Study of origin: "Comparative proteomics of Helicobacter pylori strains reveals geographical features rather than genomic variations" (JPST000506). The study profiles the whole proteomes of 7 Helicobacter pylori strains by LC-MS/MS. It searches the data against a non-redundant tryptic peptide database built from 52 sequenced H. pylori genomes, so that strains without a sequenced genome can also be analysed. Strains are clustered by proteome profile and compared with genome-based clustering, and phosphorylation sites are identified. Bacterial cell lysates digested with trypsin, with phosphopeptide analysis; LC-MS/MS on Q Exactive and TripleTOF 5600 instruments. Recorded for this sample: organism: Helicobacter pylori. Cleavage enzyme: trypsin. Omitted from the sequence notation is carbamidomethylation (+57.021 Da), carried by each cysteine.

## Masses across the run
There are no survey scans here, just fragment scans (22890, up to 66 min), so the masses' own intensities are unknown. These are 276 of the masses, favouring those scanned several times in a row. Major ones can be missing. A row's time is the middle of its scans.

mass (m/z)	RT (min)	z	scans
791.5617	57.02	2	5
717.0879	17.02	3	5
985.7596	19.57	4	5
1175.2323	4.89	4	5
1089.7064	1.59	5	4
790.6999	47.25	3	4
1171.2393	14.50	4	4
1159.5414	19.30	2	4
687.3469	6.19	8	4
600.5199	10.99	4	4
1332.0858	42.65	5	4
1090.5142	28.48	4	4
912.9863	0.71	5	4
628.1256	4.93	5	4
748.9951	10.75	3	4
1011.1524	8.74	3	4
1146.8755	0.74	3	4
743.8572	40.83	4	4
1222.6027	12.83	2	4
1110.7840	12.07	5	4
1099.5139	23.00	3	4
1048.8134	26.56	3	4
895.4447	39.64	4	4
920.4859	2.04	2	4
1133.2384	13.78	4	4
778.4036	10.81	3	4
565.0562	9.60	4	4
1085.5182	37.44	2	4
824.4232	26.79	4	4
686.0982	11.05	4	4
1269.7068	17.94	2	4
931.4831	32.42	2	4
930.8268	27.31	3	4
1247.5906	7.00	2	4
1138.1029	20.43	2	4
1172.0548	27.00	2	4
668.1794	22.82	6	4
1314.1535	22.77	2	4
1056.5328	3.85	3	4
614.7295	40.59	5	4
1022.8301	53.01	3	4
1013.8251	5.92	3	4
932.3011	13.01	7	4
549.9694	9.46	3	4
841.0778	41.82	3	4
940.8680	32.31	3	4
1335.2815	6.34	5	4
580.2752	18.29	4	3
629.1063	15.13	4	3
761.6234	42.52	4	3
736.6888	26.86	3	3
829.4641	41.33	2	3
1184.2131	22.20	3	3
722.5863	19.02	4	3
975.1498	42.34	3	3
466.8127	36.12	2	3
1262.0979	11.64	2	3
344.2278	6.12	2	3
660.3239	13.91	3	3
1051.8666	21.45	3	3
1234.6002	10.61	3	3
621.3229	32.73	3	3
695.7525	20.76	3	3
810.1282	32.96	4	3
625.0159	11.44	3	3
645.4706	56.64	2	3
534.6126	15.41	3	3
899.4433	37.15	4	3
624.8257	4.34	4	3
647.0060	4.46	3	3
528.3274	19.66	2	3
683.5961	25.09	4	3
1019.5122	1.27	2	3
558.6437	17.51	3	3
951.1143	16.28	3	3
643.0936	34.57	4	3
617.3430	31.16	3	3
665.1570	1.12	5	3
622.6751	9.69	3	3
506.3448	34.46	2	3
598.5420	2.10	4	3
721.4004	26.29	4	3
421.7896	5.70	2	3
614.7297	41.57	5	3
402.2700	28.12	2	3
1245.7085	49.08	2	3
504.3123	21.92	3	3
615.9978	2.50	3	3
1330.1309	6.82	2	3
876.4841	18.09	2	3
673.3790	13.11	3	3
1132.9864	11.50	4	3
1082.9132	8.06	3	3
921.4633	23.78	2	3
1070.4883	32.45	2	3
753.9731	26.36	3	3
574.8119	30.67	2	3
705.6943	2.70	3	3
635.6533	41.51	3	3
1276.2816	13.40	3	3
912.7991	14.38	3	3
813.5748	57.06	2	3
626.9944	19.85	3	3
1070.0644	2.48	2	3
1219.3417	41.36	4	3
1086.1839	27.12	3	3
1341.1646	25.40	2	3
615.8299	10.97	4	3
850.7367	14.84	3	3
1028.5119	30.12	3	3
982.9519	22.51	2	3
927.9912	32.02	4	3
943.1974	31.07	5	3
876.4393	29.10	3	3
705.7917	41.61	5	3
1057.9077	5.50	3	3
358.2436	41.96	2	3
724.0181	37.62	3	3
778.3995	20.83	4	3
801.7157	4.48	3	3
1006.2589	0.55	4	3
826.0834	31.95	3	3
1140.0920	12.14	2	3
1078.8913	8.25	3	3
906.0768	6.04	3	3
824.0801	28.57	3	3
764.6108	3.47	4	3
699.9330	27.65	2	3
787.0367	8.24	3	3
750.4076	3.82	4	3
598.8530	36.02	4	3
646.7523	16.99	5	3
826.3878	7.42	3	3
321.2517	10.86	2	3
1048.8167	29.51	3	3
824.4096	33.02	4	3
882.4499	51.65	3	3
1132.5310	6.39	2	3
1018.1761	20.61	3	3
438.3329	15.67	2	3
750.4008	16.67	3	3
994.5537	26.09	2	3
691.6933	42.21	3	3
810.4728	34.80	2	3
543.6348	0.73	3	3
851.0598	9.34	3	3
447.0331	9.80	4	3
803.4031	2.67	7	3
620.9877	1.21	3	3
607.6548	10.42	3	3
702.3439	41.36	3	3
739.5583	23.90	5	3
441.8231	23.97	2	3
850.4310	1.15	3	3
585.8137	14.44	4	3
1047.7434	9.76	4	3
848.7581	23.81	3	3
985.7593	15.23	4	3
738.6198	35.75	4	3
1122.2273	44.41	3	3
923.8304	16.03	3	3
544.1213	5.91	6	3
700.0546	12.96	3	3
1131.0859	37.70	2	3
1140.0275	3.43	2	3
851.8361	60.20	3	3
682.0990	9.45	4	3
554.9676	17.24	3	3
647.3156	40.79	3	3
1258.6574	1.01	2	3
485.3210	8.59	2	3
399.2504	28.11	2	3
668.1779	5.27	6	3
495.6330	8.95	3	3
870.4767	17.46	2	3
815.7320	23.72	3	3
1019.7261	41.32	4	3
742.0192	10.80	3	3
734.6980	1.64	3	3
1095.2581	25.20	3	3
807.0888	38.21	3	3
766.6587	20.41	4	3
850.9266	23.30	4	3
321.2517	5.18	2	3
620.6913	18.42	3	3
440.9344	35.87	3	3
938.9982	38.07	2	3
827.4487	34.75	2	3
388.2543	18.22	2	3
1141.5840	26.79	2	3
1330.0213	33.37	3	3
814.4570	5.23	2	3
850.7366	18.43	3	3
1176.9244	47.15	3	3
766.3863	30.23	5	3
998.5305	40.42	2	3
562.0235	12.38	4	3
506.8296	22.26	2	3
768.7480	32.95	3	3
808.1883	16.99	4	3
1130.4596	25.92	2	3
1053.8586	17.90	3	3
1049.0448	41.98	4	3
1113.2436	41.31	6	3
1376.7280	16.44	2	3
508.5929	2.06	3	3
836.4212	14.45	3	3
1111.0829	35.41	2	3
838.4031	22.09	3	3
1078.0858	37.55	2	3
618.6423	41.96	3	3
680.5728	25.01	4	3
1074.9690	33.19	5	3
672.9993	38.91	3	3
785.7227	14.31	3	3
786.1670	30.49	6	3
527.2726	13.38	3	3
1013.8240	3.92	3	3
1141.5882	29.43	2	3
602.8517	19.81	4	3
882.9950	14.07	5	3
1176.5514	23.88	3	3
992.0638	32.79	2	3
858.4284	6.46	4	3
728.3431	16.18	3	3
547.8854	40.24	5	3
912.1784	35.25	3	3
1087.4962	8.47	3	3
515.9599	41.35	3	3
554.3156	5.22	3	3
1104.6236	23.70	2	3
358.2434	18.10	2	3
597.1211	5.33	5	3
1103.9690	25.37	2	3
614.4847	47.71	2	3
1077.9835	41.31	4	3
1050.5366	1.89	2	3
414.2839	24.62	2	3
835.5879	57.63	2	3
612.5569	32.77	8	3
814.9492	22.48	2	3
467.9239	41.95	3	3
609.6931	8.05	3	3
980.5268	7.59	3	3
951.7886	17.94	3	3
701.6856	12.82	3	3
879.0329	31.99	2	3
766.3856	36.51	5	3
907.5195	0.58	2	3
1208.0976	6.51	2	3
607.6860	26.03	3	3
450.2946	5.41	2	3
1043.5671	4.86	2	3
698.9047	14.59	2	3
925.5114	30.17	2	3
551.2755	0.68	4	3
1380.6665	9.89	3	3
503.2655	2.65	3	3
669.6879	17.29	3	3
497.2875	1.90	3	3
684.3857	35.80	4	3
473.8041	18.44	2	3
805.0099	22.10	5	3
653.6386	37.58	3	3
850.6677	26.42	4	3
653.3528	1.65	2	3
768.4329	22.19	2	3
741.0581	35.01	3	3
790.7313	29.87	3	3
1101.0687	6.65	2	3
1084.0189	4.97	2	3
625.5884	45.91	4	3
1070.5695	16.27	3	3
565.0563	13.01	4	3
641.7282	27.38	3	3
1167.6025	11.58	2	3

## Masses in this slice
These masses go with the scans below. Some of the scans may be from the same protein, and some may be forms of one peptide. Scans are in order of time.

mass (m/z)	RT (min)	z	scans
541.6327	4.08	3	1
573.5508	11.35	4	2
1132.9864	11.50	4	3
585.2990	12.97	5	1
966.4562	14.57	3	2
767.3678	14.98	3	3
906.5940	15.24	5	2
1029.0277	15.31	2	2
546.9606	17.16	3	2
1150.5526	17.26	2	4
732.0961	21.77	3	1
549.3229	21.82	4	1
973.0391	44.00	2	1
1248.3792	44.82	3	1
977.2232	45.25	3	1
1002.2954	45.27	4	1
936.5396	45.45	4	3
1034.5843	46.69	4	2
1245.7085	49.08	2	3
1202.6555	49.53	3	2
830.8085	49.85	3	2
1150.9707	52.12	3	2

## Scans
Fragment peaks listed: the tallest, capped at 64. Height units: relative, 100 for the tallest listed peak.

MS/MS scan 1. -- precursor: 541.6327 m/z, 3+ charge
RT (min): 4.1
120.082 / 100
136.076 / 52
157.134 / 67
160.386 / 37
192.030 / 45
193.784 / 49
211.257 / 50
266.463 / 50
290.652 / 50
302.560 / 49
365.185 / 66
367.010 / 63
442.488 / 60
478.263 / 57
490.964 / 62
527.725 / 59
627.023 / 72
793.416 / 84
Top candidate: ALALFSGGLDSLLSMK 0.60; else something unlisted 0.40
Source protein: ATP-binding protein (DB721_08495, A0A7Z6SR14), if the peptide is right
Assignments: {"F immonium": 120.082, "a2": 157.134, "y3": 365.185, "y4": 478.263, "y7": 793.416}

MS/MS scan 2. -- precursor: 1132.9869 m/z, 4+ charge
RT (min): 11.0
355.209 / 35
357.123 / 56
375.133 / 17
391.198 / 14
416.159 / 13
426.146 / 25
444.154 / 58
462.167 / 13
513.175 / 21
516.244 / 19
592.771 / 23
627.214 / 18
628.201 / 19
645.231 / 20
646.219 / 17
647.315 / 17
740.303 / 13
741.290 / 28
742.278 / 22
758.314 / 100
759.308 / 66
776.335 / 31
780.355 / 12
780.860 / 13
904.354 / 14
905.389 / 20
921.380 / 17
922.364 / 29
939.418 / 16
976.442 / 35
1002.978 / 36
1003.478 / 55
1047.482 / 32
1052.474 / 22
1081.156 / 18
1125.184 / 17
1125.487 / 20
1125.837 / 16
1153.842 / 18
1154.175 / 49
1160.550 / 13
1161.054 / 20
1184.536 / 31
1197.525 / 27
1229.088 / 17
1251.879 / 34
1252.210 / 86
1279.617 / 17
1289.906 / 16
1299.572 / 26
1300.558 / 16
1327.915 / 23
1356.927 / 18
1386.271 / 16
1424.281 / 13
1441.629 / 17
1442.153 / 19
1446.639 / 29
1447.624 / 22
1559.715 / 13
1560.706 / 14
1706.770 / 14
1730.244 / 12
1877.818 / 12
Top candidate: EMNSSNLYMSMSSWCYTHSLDGAGLFLFDHAAEEYEHAK 0.99
Source protein: Bacterial non-heme ferritin (ftnA, P52093)
Assignments: {"y3": 355.209, "b3-H2O": 357.123, "b3": 375.133, "int. NLY": 391.198, "b4-H2O": 444.154, "b4": 462.167, "y10(2+)": 592.771, "b6-H2O": 645.231, "b6-NH3": 646.219, "y5": 647.315, "b7-H2O": 758.314, "b7-NH3": 759.308, "b7": 776.335, "y13(2+)": 780.355, "y13(2+) isotope": 780.860, "y7": 905.389, "b8-H2O": 921.380, "b8-NH3": 922.364, "y8": 976.442, "y18(2+)": 1002.978, "y18(2+) isotope": 1003.478, "y9": 1047.482, "y28(3+)": 1081.156, "y30(3+)": 1153.842, "y30(3+) isotope": 1154.175, "y21(2+)": 1160.550, "y21(2+) isotope": 1161.054, "y10": 1184.536, "y31(3+)": 1197.525, "y22(2+)": 1229.088, "b33(3+)": 1251.879, "b33(3+) isotope": 1252.210, "y23(2+)": 1279.617, "y11": 1299.572, "y12": 1446.639, "y13": 1559.715, "y13 isotope": 1560.706, "y14": 1706.770, "y30(2+)": 1730.244}

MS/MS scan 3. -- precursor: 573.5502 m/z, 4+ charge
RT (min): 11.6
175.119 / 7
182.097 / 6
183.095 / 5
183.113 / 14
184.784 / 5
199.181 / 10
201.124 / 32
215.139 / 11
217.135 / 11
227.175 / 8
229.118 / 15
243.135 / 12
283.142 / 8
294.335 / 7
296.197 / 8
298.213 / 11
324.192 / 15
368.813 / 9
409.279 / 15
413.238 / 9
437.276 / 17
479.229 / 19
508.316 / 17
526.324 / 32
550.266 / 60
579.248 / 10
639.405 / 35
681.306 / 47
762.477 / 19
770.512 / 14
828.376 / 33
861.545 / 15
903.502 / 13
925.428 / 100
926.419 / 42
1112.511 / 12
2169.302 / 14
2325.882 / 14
Top candidate: EVILALLEATQNAPFMATCAK 0.90
Source protein: 3-deoxy-manno-octulosonate cytidylyltransferase (kdsB, A0AAE5NZQ8)
Assignments: {"int. IL-CO": 199.181, "a2": 201.124, "int. LE-CO": 215.139, "int. IL": 227.175, "b2": 229.118, "int. LE": 243.135, "int. NAP": 283.142, "int. ILA": 298.213, "b3-H2O": 324.192, "b4-H2O": 437.276, "y4": 479.229, "b5-H2O": 508.316, "b5": 526.324, "y5": 550.266, "b6": 639.405, "y6": 681.306, "y7": 828.376, "y8": 925.428}

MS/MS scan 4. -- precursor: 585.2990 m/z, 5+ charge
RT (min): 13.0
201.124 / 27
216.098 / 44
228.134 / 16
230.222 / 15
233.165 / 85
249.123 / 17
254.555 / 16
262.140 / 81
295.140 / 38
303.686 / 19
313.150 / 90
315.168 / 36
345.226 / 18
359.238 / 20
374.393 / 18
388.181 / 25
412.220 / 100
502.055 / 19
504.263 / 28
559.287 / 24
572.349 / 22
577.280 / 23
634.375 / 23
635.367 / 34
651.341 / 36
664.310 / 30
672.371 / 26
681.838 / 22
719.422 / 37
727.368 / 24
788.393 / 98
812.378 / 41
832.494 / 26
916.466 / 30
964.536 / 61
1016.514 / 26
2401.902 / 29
Top candidate: not identified

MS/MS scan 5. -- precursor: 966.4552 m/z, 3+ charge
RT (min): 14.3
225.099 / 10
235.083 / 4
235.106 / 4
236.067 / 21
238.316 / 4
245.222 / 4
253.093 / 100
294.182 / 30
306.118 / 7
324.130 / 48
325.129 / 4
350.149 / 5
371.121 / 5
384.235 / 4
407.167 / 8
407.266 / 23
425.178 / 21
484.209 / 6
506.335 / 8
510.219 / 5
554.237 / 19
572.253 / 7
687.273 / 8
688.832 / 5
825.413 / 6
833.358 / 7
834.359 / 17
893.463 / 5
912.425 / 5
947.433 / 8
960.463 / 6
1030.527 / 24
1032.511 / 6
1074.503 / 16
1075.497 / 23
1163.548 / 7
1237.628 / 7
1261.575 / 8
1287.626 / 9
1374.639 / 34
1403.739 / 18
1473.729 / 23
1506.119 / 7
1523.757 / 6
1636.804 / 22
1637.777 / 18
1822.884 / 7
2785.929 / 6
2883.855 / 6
Top candidate: DHATFN[Deamidated]FLQWYVSEQHEEEVLFK 0.99
Source protein: Bacterial non-heme ferritin (ftnA, P52093)
Assignments: {"a2": 225.099, "b2-H2O": 235.083, "b2": 253.093, "y2": 294.182, "b3-H2O": 306.118, "b3": 324.130, "int. WY": 350.149, "b4-H2O": 407.167, "y3": 407.266, "b4": 425.178, "y4": 506.335, "b5-H2O": 554.237, "b5": 572.253, "b6": 687.273, "y7": 893.463, "b8": 947.433, "prec-H2O(3+)": 960.463, "y8": 1030.527, "y16(2+)": 1032.511, "b9": 1075.497, "y18(2+)": 1163.548, "b10": 1261.575, "y10": 1287.626, "y11": 1374.639, "y12": 1473.729, "y13": 1636.804, "y14": 1822.884}

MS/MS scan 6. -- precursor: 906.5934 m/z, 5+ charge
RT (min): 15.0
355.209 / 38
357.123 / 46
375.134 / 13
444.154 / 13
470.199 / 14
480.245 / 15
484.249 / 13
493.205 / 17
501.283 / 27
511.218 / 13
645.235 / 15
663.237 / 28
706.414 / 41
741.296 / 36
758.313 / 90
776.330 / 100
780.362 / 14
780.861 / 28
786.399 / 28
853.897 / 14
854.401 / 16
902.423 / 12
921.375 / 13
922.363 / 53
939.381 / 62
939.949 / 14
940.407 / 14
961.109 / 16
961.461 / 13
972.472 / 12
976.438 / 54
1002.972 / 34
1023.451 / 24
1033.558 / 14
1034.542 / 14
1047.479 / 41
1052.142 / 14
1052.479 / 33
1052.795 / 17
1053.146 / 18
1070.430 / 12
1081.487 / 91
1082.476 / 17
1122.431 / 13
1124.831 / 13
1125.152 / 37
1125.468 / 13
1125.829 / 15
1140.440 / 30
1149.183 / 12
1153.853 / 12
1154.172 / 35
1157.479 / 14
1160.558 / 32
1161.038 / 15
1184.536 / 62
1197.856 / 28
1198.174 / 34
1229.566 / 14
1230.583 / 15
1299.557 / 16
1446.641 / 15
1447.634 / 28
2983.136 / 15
Same neutral mass as scan 2, at another charge, but 4 min later. The peaks in common include that scan's y9, y10, y11, y12, y13(2+), y18(2+), y21(2+) and y30(3+).
Top candidate: EMNSSNLYMSMSSWCYTHSLDGAGLFLFDHAAEEYEHAK 0.99
Source protein: Bacterial non-heme ferritin (ftnA, P52093)
Assignments: {"y3": 355.209, "b3-H2O": 357.123, "b3": 375.134, "b4-H2O": 444.154, "y4": 484.249, "b6-H2O": 645.235, "b6": 663.237, "b7-H2O": 758.313, "b7": 776.330, "y13(2+)": 780.362, "y14(2+)": 853.897, "y14(2+) isotope": 854.401, "b8-H2O": 921.375, "b8-NH3": 922.363, "b8": 939.381, "y25(3+)": 961.109, "y8": 976.438, "y18(2+)": 1002.972, "y9": 1047.479, "y27(3+)": 1052.142, "y27(3+) isotope": 1052.479, "b9": 1070.430, "y29(3+)": 1124.831, "b10-NH3": 1140.440, "y30(3+)": 1153.853, "b10": 1157.479, "y21(2+)": 1160.558, "y10": 1184.536, "y11": 1299.557, "y12": 1446.641}

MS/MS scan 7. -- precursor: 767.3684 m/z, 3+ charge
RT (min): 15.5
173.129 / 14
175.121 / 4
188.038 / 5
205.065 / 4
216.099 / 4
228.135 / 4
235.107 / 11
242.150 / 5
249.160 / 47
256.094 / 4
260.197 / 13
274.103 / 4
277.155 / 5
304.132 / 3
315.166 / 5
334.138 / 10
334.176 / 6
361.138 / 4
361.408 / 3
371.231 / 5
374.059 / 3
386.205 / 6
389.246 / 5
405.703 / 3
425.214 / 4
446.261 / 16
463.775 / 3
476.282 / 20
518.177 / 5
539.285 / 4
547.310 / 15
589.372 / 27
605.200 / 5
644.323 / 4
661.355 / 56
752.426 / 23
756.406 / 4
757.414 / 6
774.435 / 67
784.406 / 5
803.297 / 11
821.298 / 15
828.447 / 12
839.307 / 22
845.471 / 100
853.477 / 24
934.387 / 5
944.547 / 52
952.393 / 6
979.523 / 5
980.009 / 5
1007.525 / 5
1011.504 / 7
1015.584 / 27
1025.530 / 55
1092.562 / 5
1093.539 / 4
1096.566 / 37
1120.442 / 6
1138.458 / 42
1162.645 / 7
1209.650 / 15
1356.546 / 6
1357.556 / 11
Top candidate: SGESEDSFIADFAVALNTGEIK 0.99
Source protein: Enolase (eno, P48285)
Assignments: {"int. NT": 216.099, "int. LN": 228.135, "int. SF": 235.107, "int. AVA": 242.150, "b3-H2O": 256.094, "y2": 260.197, "b3": 274.103, "int. ADF": 334.138, "b4": 361.138, "y3-H2O": 371.231, "int. LNTG": 386.205, "y3": 389.246, "y4": 446.261, "y9-H2O(2+)": 463.775, "y5": 547.310, "b6": 605.200, "y6-NH3": 644.323, "y6": 661.355, "y7-NH3": 757.414, "y7": 774.435, "b8-H2O": 821.298, "y8-NH3": 828.447, "b8": 839.307, "y8": 845.471, "b9-H2O": 934.387, "y9": 944.547, "b9": 952.393, "y10": 1015.584, "b11-H2O": 1120.442, "b11": 1138.458, "y11": 1162.645, "b13": 1356.546}

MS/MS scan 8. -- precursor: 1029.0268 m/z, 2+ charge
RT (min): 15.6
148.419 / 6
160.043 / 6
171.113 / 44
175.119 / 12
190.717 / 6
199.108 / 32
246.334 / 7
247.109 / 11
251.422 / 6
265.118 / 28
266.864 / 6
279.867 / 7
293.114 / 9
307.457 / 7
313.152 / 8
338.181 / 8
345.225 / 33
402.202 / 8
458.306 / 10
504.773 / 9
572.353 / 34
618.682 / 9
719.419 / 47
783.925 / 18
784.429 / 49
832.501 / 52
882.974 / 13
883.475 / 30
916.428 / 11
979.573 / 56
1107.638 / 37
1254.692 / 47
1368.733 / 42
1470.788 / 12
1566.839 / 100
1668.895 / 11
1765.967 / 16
Top candidate: EYPTPTNFQFLFNLGLR 0.99
Source protein: Outer membrane protein (BB406_03575, A0AAE5NYF9)
Assignments: {"int. LG": 171.113, "y1": 175.119, "int. PT": 199.108, "a2": 265.118, "b2": 293.114, "int. PTN": 313.152, "y3": 345.225, "y4": 458.306, "y5": 572.353, "y6": 719.419, "y13(2+)": 783.925, "y7": 832.501, "y15(2+)": 882.974, "y8": 979.573, "y9": 1107.638, "y10": 1254.692, "y11": 1368.733, "y13": 1566.839}

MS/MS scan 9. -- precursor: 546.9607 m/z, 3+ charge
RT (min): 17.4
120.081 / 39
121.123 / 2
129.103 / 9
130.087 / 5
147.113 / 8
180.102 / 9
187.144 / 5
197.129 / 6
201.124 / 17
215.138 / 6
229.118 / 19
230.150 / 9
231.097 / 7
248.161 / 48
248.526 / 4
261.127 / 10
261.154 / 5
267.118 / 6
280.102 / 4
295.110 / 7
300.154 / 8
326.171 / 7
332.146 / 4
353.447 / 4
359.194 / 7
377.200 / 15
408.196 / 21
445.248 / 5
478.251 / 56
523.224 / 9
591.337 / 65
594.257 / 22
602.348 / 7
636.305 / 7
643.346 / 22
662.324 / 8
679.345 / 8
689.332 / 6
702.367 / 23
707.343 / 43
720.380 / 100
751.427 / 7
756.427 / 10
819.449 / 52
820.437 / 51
Top candidate: LM[Oxidation]FLDALVEITETK 0.99
Source protein: Efflux RND transporter permease subunit HefC (hefC, A0A7K1P0W8)
Assignments: {"F immonium": 120.081, "y1-H2O": 129.103, "y1-NH3": 130.087, "y1": 147.113, "y3-H2O(2+)": 180.102, "int. IT-CO": 187.144, "b2-CH4SO": 197.129, "int. LD-CO": 201.124, "int. IT": 215.138, "int. LD": 229.118, "y2-H2O": 230.150, "int. TE": 231.097, "y2": 248.161, "b2": 261.127, "int. M[Oxidation]F-CO": 267.118, "int. M[Oxidation]F": 295.110, "int. LDA": 300.154, "int. TET": 332.146, "y3-H2O": 359.194, "y3": 377.200, "b3": 408.196, "y4": 478.251, "int. M[Oxidation]FLD": 523.224, "y5": 591.337, "b5": 636.305, "b6-CH4SO": 643.346, "a6": 679.345, "b6-H2O": 689.332, "y6-H2O": 702.367, "b6": 707.343, "y6": 720.380, "b7-CH4SO": 756.427, "y7": 819.449, "b7": 820.437}

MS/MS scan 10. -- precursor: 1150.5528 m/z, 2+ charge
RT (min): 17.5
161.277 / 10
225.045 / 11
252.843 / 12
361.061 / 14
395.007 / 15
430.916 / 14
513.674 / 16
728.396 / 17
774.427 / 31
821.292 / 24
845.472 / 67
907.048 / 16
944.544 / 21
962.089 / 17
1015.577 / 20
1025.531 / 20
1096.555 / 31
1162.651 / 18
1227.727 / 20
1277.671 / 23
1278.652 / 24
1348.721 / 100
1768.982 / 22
Same neutral mass as scan 7, in a different charge state, but 2 min later. Recurring here: scan 7's y7, y8, y9, y10 and y11.
Top candidate: SGESEDSFIADFAVALNTGEIK 0.90
Source protein: Enolase (eno, P48285)
Assignments: {"y7": 774.427, "b8-H2O": 821.292, "y8": 845.472, "y9": 944.544, "y10": 1015.577, "y11": 1162.651, "y12": 1277.671, "y13": 1348.721}

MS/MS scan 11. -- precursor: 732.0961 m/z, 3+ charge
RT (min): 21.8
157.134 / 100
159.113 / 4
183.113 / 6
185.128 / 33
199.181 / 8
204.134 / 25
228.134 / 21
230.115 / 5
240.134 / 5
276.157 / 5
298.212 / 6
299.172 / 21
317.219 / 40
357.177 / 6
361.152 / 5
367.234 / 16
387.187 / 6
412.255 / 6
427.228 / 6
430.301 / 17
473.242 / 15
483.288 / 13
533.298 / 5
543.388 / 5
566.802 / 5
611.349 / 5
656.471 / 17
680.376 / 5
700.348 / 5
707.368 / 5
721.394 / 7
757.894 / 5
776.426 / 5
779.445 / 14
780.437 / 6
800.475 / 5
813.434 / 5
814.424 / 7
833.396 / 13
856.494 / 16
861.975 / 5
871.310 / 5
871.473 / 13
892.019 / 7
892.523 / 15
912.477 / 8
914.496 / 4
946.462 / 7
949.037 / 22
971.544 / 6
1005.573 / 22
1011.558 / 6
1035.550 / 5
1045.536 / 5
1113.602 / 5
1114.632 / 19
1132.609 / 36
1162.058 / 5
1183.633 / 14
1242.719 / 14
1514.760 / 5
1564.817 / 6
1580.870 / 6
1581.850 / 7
Top candidate: AILNALENLKDDEVLLILGK 0.99
Source protein: UDP-N-acetylmuramoyl-L-alanyl-D-glutamate--2,6-diaminopimelate ligase (murE, O26027)
Assignments: {"a2": 157.134, "y3(2+)": 159.113, "b2": 185.128, "y2": 204.134, "int. LN": 228.134, "b3": 298.212, "int. LNA": 299.172, "y3": 317.219, "int. LEN": 357.177, "b4": 412.255, "y4": 430.301, "b5": 483.288, "y5": 543.388, "y6": 656.471, "y15(2+)": 856.494, "y16(2+)": 892.019, "y16(2+) isotope": 892.523, "y17(2+)": 949.037, "y18(2+)": 1005.573, "y10": 1114.632, "y11": 1242.719, "y14-H2O": 1580.870}

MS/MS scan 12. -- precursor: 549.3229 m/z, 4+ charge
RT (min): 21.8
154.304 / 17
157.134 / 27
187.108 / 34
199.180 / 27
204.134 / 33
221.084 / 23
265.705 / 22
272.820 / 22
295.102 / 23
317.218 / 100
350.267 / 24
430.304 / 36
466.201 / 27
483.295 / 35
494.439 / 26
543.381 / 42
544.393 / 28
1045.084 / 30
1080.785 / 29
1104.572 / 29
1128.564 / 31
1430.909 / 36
Same neutral mass as scan 11, in a different charge state and at about the same time. Recurring here: that scan's b5, y2, y3, y4 and y5.
Top candidate: AILNALENLKDDEVLLILGK 0.90
Source protein: UDP-N-acetylmuramoyl-L-alanyl-D-glutamate--2,6-diaminopimelate ligase (murE, O26027)
Assignments: {"a2": 157.134, "y2-NH3": 187.108, "y2": 204.134, "y3": 317.218, "y4": 430.304, "b5": 483.295, "y5": 543.381}

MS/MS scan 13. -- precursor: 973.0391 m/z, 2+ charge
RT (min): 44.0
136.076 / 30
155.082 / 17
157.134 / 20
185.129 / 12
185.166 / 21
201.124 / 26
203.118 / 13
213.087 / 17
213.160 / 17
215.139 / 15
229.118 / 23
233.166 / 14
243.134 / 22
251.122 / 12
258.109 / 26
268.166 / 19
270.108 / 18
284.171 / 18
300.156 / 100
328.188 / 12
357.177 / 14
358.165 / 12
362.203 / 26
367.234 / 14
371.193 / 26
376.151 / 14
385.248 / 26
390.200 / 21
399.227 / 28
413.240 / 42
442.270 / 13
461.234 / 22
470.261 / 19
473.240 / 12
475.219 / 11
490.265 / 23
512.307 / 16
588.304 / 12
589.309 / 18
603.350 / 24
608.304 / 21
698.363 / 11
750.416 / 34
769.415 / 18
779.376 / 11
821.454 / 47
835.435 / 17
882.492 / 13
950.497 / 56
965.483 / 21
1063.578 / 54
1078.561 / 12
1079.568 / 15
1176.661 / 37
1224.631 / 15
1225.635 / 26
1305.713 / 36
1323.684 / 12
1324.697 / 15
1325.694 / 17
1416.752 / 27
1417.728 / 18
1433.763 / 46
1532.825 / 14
Top candidate: ALDLVQELLEAFLQSGAK 0.99
Source protein: a variant or close relative of Porphobilinogen deaminase (hemC, P56140)
Assignments: {"a2": 157.134, "b2": 185.129, "int. LV-CO": 185.166, "y2-NH3": 201.124, "int. LV": 213.160, "int. EL-CO": 215.139, "int. LD": 229.118, "int. EL": 243.134, "int. QE": 258.109, "b3": 300.156, "int. DLV": 328.188, "int. VQE": 357.177, "y4": 362.203, "int. QEL": 371.193, "a4": 385.248, "b4": 413.240, "int. LVQE": 470.261, "y5-NH3": 473.240, "y5": 490.265, "b5": 512.307, "y6": 603.350, "y7": 750.416, "b7": 769.415, "y8": 821.454, "b8": 882.492, "y9": 950.497, "y10": 1063.578, "y11": 1176.661, "y12": 1305.713, "b12-H2O": 1324.697, "b12-NH3": 1325.694, "y13-NH3": 1416.752, "y13": 1433.763, "y14": 1532.825}

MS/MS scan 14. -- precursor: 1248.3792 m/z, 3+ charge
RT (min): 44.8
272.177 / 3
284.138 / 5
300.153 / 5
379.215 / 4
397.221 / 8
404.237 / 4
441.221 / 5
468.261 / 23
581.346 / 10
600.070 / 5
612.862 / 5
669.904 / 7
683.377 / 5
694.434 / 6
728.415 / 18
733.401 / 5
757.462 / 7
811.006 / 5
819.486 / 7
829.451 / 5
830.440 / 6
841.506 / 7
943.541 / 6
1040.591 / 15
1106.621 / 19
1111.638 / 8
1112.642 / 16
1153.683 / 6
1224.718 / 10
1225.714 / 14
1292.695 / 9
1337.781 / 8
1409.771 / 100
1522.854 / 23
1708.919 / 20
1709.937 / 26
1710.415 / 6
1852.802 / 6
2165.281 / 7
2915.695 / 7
Top candidate: IPLGKFTPWLAIIEGILTAWIPAWLLFIQHWV 0.90
Source protein: Acid-activated urea channel (ureI, Q09068)
Assignments: {"int. PW": 284.138, "int. IEG": 300.153, "int. PWL": 397.221, "y3": 441.221, "int. PWLA": 468.261, "int. PWLAI": 581.346, "b11(2+)": 612.862, "int. PAWLLF": 728.415, "b7": 757.462, "y6": 829.451, "b9": 1040.591, "b10": 1153.683, "b11": 1224.718, "b11 isotope": 1225.714, "b12": 1337.781, "y11": 1409.771, "y12": 1522.854, "y13": 1708.919, "y13 isotope": 1709.937}

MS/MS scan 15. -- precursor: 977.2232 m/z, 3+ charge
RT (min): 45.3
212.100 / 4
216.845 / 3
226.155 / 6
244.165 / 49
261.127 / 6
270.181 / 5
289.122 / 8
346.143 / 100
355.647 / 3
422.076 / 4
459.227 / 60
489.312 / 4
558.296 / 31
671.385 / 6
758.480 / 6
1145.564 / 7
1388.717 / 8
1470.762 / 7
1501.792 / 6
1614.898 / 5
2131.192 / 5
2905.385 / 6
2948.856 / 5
Top candidate: [Formyl]-M[Oxidation]LGLVLLYVGIVLISNGICGLTKVDPK 0.40; else something unlisted 0.60
Source protein: Acid-activated urea channel (ureI, Q09068), if the peptide is right
Assignments: {"y2-H2O": 226.155, "y2": 244.165, "a2": 261.127, "int. GLV": 270.181, "b2": 289.122, "b3": 346.143, "b4": 459.227, "b5": 558.296, "b6": 671.385, "y13": 1388.717, "y14": 1501.792, "y15": 1614.898}

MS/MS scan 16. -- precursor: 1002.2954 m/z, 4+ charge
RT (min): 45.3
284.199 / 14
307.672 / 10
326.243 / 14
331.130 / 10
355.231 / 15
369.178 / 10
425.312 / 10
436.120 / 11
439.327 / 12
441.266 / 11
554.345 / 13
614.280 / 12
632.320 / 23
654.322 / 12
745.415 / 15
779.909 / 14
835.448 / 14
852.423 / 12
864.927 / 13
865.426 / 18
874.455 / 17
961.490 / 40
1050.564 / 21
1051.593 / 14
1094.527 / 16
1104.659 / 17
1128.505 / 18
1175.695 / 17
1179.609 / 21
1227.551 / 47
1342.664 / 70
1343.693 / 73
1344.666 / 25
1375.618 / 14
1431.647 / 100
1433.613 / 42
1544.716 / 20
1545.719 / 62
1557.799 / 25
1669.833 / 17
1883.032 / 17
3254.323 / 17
Top candidate: no reliable match

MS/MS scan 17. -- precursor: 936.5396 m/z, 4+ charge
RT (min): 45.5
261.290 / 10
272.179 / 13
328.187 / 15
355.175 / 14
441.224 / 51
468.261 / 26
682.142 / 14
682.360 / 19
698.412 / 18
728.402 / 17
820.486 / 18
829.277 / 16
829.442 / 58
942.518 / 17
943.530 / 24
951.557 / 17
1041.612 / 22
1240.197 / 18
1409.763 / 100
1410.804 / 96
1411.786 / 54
The same neutral mass as scan 14, in a different charge state. The peaks in common include scan 14's y3, y6 and y11.
Top candidate: IPLGKFTPWLAIIEGILTAWIPAWLLFIQHWV 0.60; else something unlisted 0.40
Source protein: Acid-activated urea channel (ureI, Q09068), if the peptide is right
Assignments: {"int. PAW": 355.175, "y3": 441.224, "int. PWLA": 468.261, "y5": 682.360, "y6": 829.442, "y7": 942.518, "y11": 1409.763}

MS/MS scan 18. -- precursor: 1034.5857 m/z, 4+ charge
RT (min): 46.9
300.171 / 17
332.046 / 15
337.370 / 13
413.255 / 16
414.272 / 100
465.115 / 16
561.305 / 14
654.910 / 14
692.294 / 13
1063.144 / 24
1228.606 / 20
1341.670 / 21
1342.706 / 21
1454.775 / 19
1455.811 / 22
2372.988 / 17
Top candidate: VLGITEGDWWAIIWLAWGVLWLTAFIENILKIPLGK 0.60; else something unlisted 0.40
Source protein: Acid-activated urea channel (ureI, Q09068), if the peptide is right
Assignments: {"int. IW": 300.171, "int. IIW": 413.255, "y4": 414.272, "y19(2+)": 1063.144, "b11": 1228.606, "b12": 1341.670, "b13": 1454.775}

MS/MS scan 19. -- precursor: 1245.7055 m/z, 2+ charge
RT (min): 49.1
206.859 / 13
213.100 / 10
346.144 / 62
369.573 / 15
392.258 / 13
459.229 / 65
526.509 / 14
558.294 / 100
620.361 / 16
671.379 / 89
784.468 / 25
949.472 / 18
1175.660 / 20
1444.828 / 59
Top candidate: [Formyl]-M[Oxidation]LGLVLLYVGIVLISNGICGLTK 0.40; else something unlisted 0.60
Source protein: Acid-activated urea channel (ureI, Q09068), if the peptide is right
Assignments: {"b3": 346.144, "b4": 459.229, "b5": 558.294, "b6": 671.379, "b7": 784.468, "y9": 949.472, "y11": 1175.660, "y14": 1444.828}

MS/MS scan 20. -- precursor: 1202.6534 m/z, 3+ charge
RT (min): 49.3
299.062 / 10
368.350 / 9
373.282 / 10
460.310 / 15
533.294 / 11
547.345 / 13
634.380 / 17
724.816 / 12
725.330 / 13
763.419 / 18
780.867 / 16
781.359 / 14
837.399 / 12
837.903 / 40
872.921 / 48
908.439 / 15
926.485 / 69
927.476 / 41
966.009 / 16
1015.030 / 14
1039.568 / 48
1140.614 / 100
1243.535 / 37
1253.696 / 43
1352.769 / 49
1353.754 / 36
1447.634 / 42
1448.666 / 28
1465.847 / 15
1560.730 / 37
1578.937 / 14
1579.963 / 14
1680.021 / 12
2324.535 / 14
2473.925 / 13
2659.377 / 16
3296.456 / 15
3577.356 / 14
Top candidate: unassigned

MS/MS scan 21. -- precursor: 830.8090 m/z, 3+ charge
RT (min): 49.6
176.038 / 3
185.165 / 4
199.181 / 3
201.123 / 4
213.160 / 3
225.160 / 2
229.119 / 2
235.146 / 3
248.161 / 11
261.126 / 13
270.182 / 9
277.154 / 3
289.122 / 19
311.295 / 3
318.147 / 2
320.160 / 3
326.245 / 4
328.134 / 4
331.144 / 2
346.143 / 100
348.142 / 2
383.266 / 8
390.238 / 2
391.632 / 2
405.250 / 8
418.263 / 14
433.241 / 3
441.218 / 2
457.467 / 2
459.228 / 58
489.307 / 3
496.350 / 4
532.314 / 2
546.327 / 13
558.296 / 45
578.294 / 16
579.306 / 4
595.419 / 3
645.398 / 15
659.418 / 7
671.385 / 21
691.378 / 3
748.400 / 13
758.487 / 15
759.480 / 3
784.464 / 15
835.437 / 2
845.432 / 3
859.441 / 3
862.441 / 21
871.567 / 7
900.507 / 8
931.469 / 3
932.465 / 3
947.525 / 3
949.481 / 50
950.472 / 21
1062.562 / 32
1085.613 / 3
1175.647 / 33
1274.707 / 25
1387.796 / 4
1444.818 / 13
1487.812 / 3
Top candidate: [Formyl]-M[Oxidation]LGLVLLYVGIVLISNGICGLTK 0.90
Source protein: Acid-activated urea channel (ureI, Q09068)
Assignments: {"b1": 176.038, "int. LV-CO": 185.165, "y4-NH3(2+)": 201.123, "int. LV": 213.160, "y2": 248.161, "a2": 261.126, "int. GLV": 270.182, "int. LY": 277.154, "b2": 289.122, "a3": 318.147, "int. YVG": 320.160, "int. LVL": 326.245, "b3-H2O": 328.134, "int. GIC": 331.144, "b3": 346.143, "int. LGLV": 383.266, "int. LLY": 390.238, "y4": 418.263, "int. LYVG": 433.241, "b4-H2O": 441.218, "b4": 459.228, "int. VLLY": 489.307, "b5": 558.296, "y5": 578.294, "b6": 671.385, "y6": 691.378, "y7": 748.400, "b7": 784.464, "y8": 862.441, "y9-H2O": 931.469, "y9-H2O isotope": 932.465, "b8": 947.525, "y9": 949.481, "y10": 1062.562, "b10-H2O": 1085.613, "y11": 1175.647, "y12": 1274.707, "y13": 1387.796, "y14": 1444.818}

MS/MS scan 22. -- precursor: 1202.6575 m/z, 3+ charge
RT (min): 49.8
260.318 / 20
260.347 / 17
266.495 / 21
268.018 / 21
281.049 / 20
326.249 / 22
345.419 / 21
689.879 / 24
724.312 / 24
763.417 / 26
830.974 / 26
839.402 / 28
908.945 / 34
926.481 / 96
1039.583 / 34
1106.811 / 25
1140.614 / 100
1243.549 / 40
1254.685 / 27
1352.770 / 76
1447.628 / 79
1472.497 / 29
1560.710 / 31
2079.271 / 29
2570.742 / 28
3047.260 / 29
Top candidate: unassigned

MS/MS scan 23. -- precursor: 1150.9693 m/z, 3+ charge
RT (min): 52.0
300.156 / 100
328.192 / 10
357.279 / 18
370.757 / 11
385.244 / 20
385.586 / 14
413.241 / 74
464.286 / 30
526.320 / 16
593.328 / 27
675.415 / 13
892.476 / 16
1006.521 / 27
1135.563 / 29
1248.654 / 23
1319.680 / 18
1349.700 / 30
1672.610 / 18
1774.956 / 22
Top candidate: IDALLEQQKRVISLLETYLSVYPTQEASNK via the M+1 peak 0.50; else something unlisted 0.50
Source protein: Helix-turn-helix domain-containing protein (EGM89_03565, A0AB74KMC7), if the peptide is right
Assignments: {"b3": 300.156, "a4": 385.244, "b4": 413.241, "b5": 526.320}

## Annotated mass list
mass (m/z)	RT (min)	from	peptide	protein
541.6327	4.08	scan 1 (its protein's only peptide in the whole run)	ALALFSGGLDSLLSMK (uncertain)	ATP-binding protein (A0A7Z6SR14), if the peptide is right (rests on one peptide)
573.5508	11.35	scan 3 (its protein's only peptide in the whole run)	EVILALLEATQNAPFMATCAK	kdsB (rests on one peptide)
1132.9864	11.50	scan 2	EMNSSNLYMSMSSWCYTHSLDGAGLFLFDHAAEEYEHAK	ftnA
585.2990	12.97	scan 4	unknown	-
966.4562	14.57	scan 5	DHATFN[Deamidated]FLQWYVSEQHEEEVLFK	ftnA
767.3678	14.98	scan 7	SGESEDSFIADFAVALNTGEIK	eno
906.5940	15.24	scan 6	EMNSSNLYMSMSSWCYTHSLDGAGLFLFDHAAEEYEHAK	ftnA
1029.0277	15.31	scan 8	EYPTPTNFQFLFNLGLR	Outer membrane protein (A0AAE5NYF9)
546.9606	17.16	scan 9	LM[Oxidation]FLDALVEITETK	hefC
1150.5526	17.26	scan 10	SGESEDSFIADFAVALNTGEIK	eno
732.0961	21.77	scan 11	AILNALENLKDDEVLLILGK	murE
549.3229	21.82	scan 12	AILNALENLKDDEVLLILGK	murE
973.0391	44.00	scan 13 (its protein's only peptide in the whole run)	ALDLVQELLEAFLQSGAK	a variant or close relative of hemC (rests on one peptide)
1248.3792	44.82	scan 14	IPLGKFTPWLAIIEGILTAWIPAWLLFIQHWV	ureI
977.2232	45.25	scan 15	[Formyl]-M[Oxidation]LGLVLLYVGIVLISNGICGLTKVDPK (only a guess)	ureI, if the peptide is right
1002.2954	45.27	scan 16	unknown	-
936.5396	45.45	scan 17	IPLGKFTPWLAIIEGILTAWIPAWLLFIQHWV (uncertain)	ureI, if the peptide is right
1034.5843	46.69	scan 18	VLGITEGDWWAIIWLAWGVLWLTAFIENILKIPLGK (uncertain)	ureI, if the peptide is right
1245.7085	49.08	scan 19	[Formyl]-M[Oxidation]LGLVLLYVGIVLISNGICGLTK (only a guess)	ureI, if the peptide is right
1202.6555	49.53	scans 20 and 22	unknown	-
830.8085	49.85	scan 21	[Formyl]-M[Oxidation]LGLVLLYVGIVLISNGICGLTK	ureI
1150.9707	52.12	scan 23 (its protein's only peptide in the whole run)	IDALLEQQKRVISLLETYLSVYPTQEASNK via the M+1 peak (uncertain)	Helix-turn-helix domain-containing protein (A0AB74KMC7), if the peptide is right (rests on one peptide)

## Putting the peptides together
- Scans 2, 5 and 6: 2 peptides of Bacterial non-heme ferritin (ftnA, P52093). These scans cover residues 17-55 and 113-135 of its 167 residues.
- Scans 14 and 21: 2 peptides of Acid-activated urea channel (ureI, Q09068). These scans cover residues 1-23 and 164-195 of its 195 residues. Scans 15, 17, 18 and 19 may belong here too.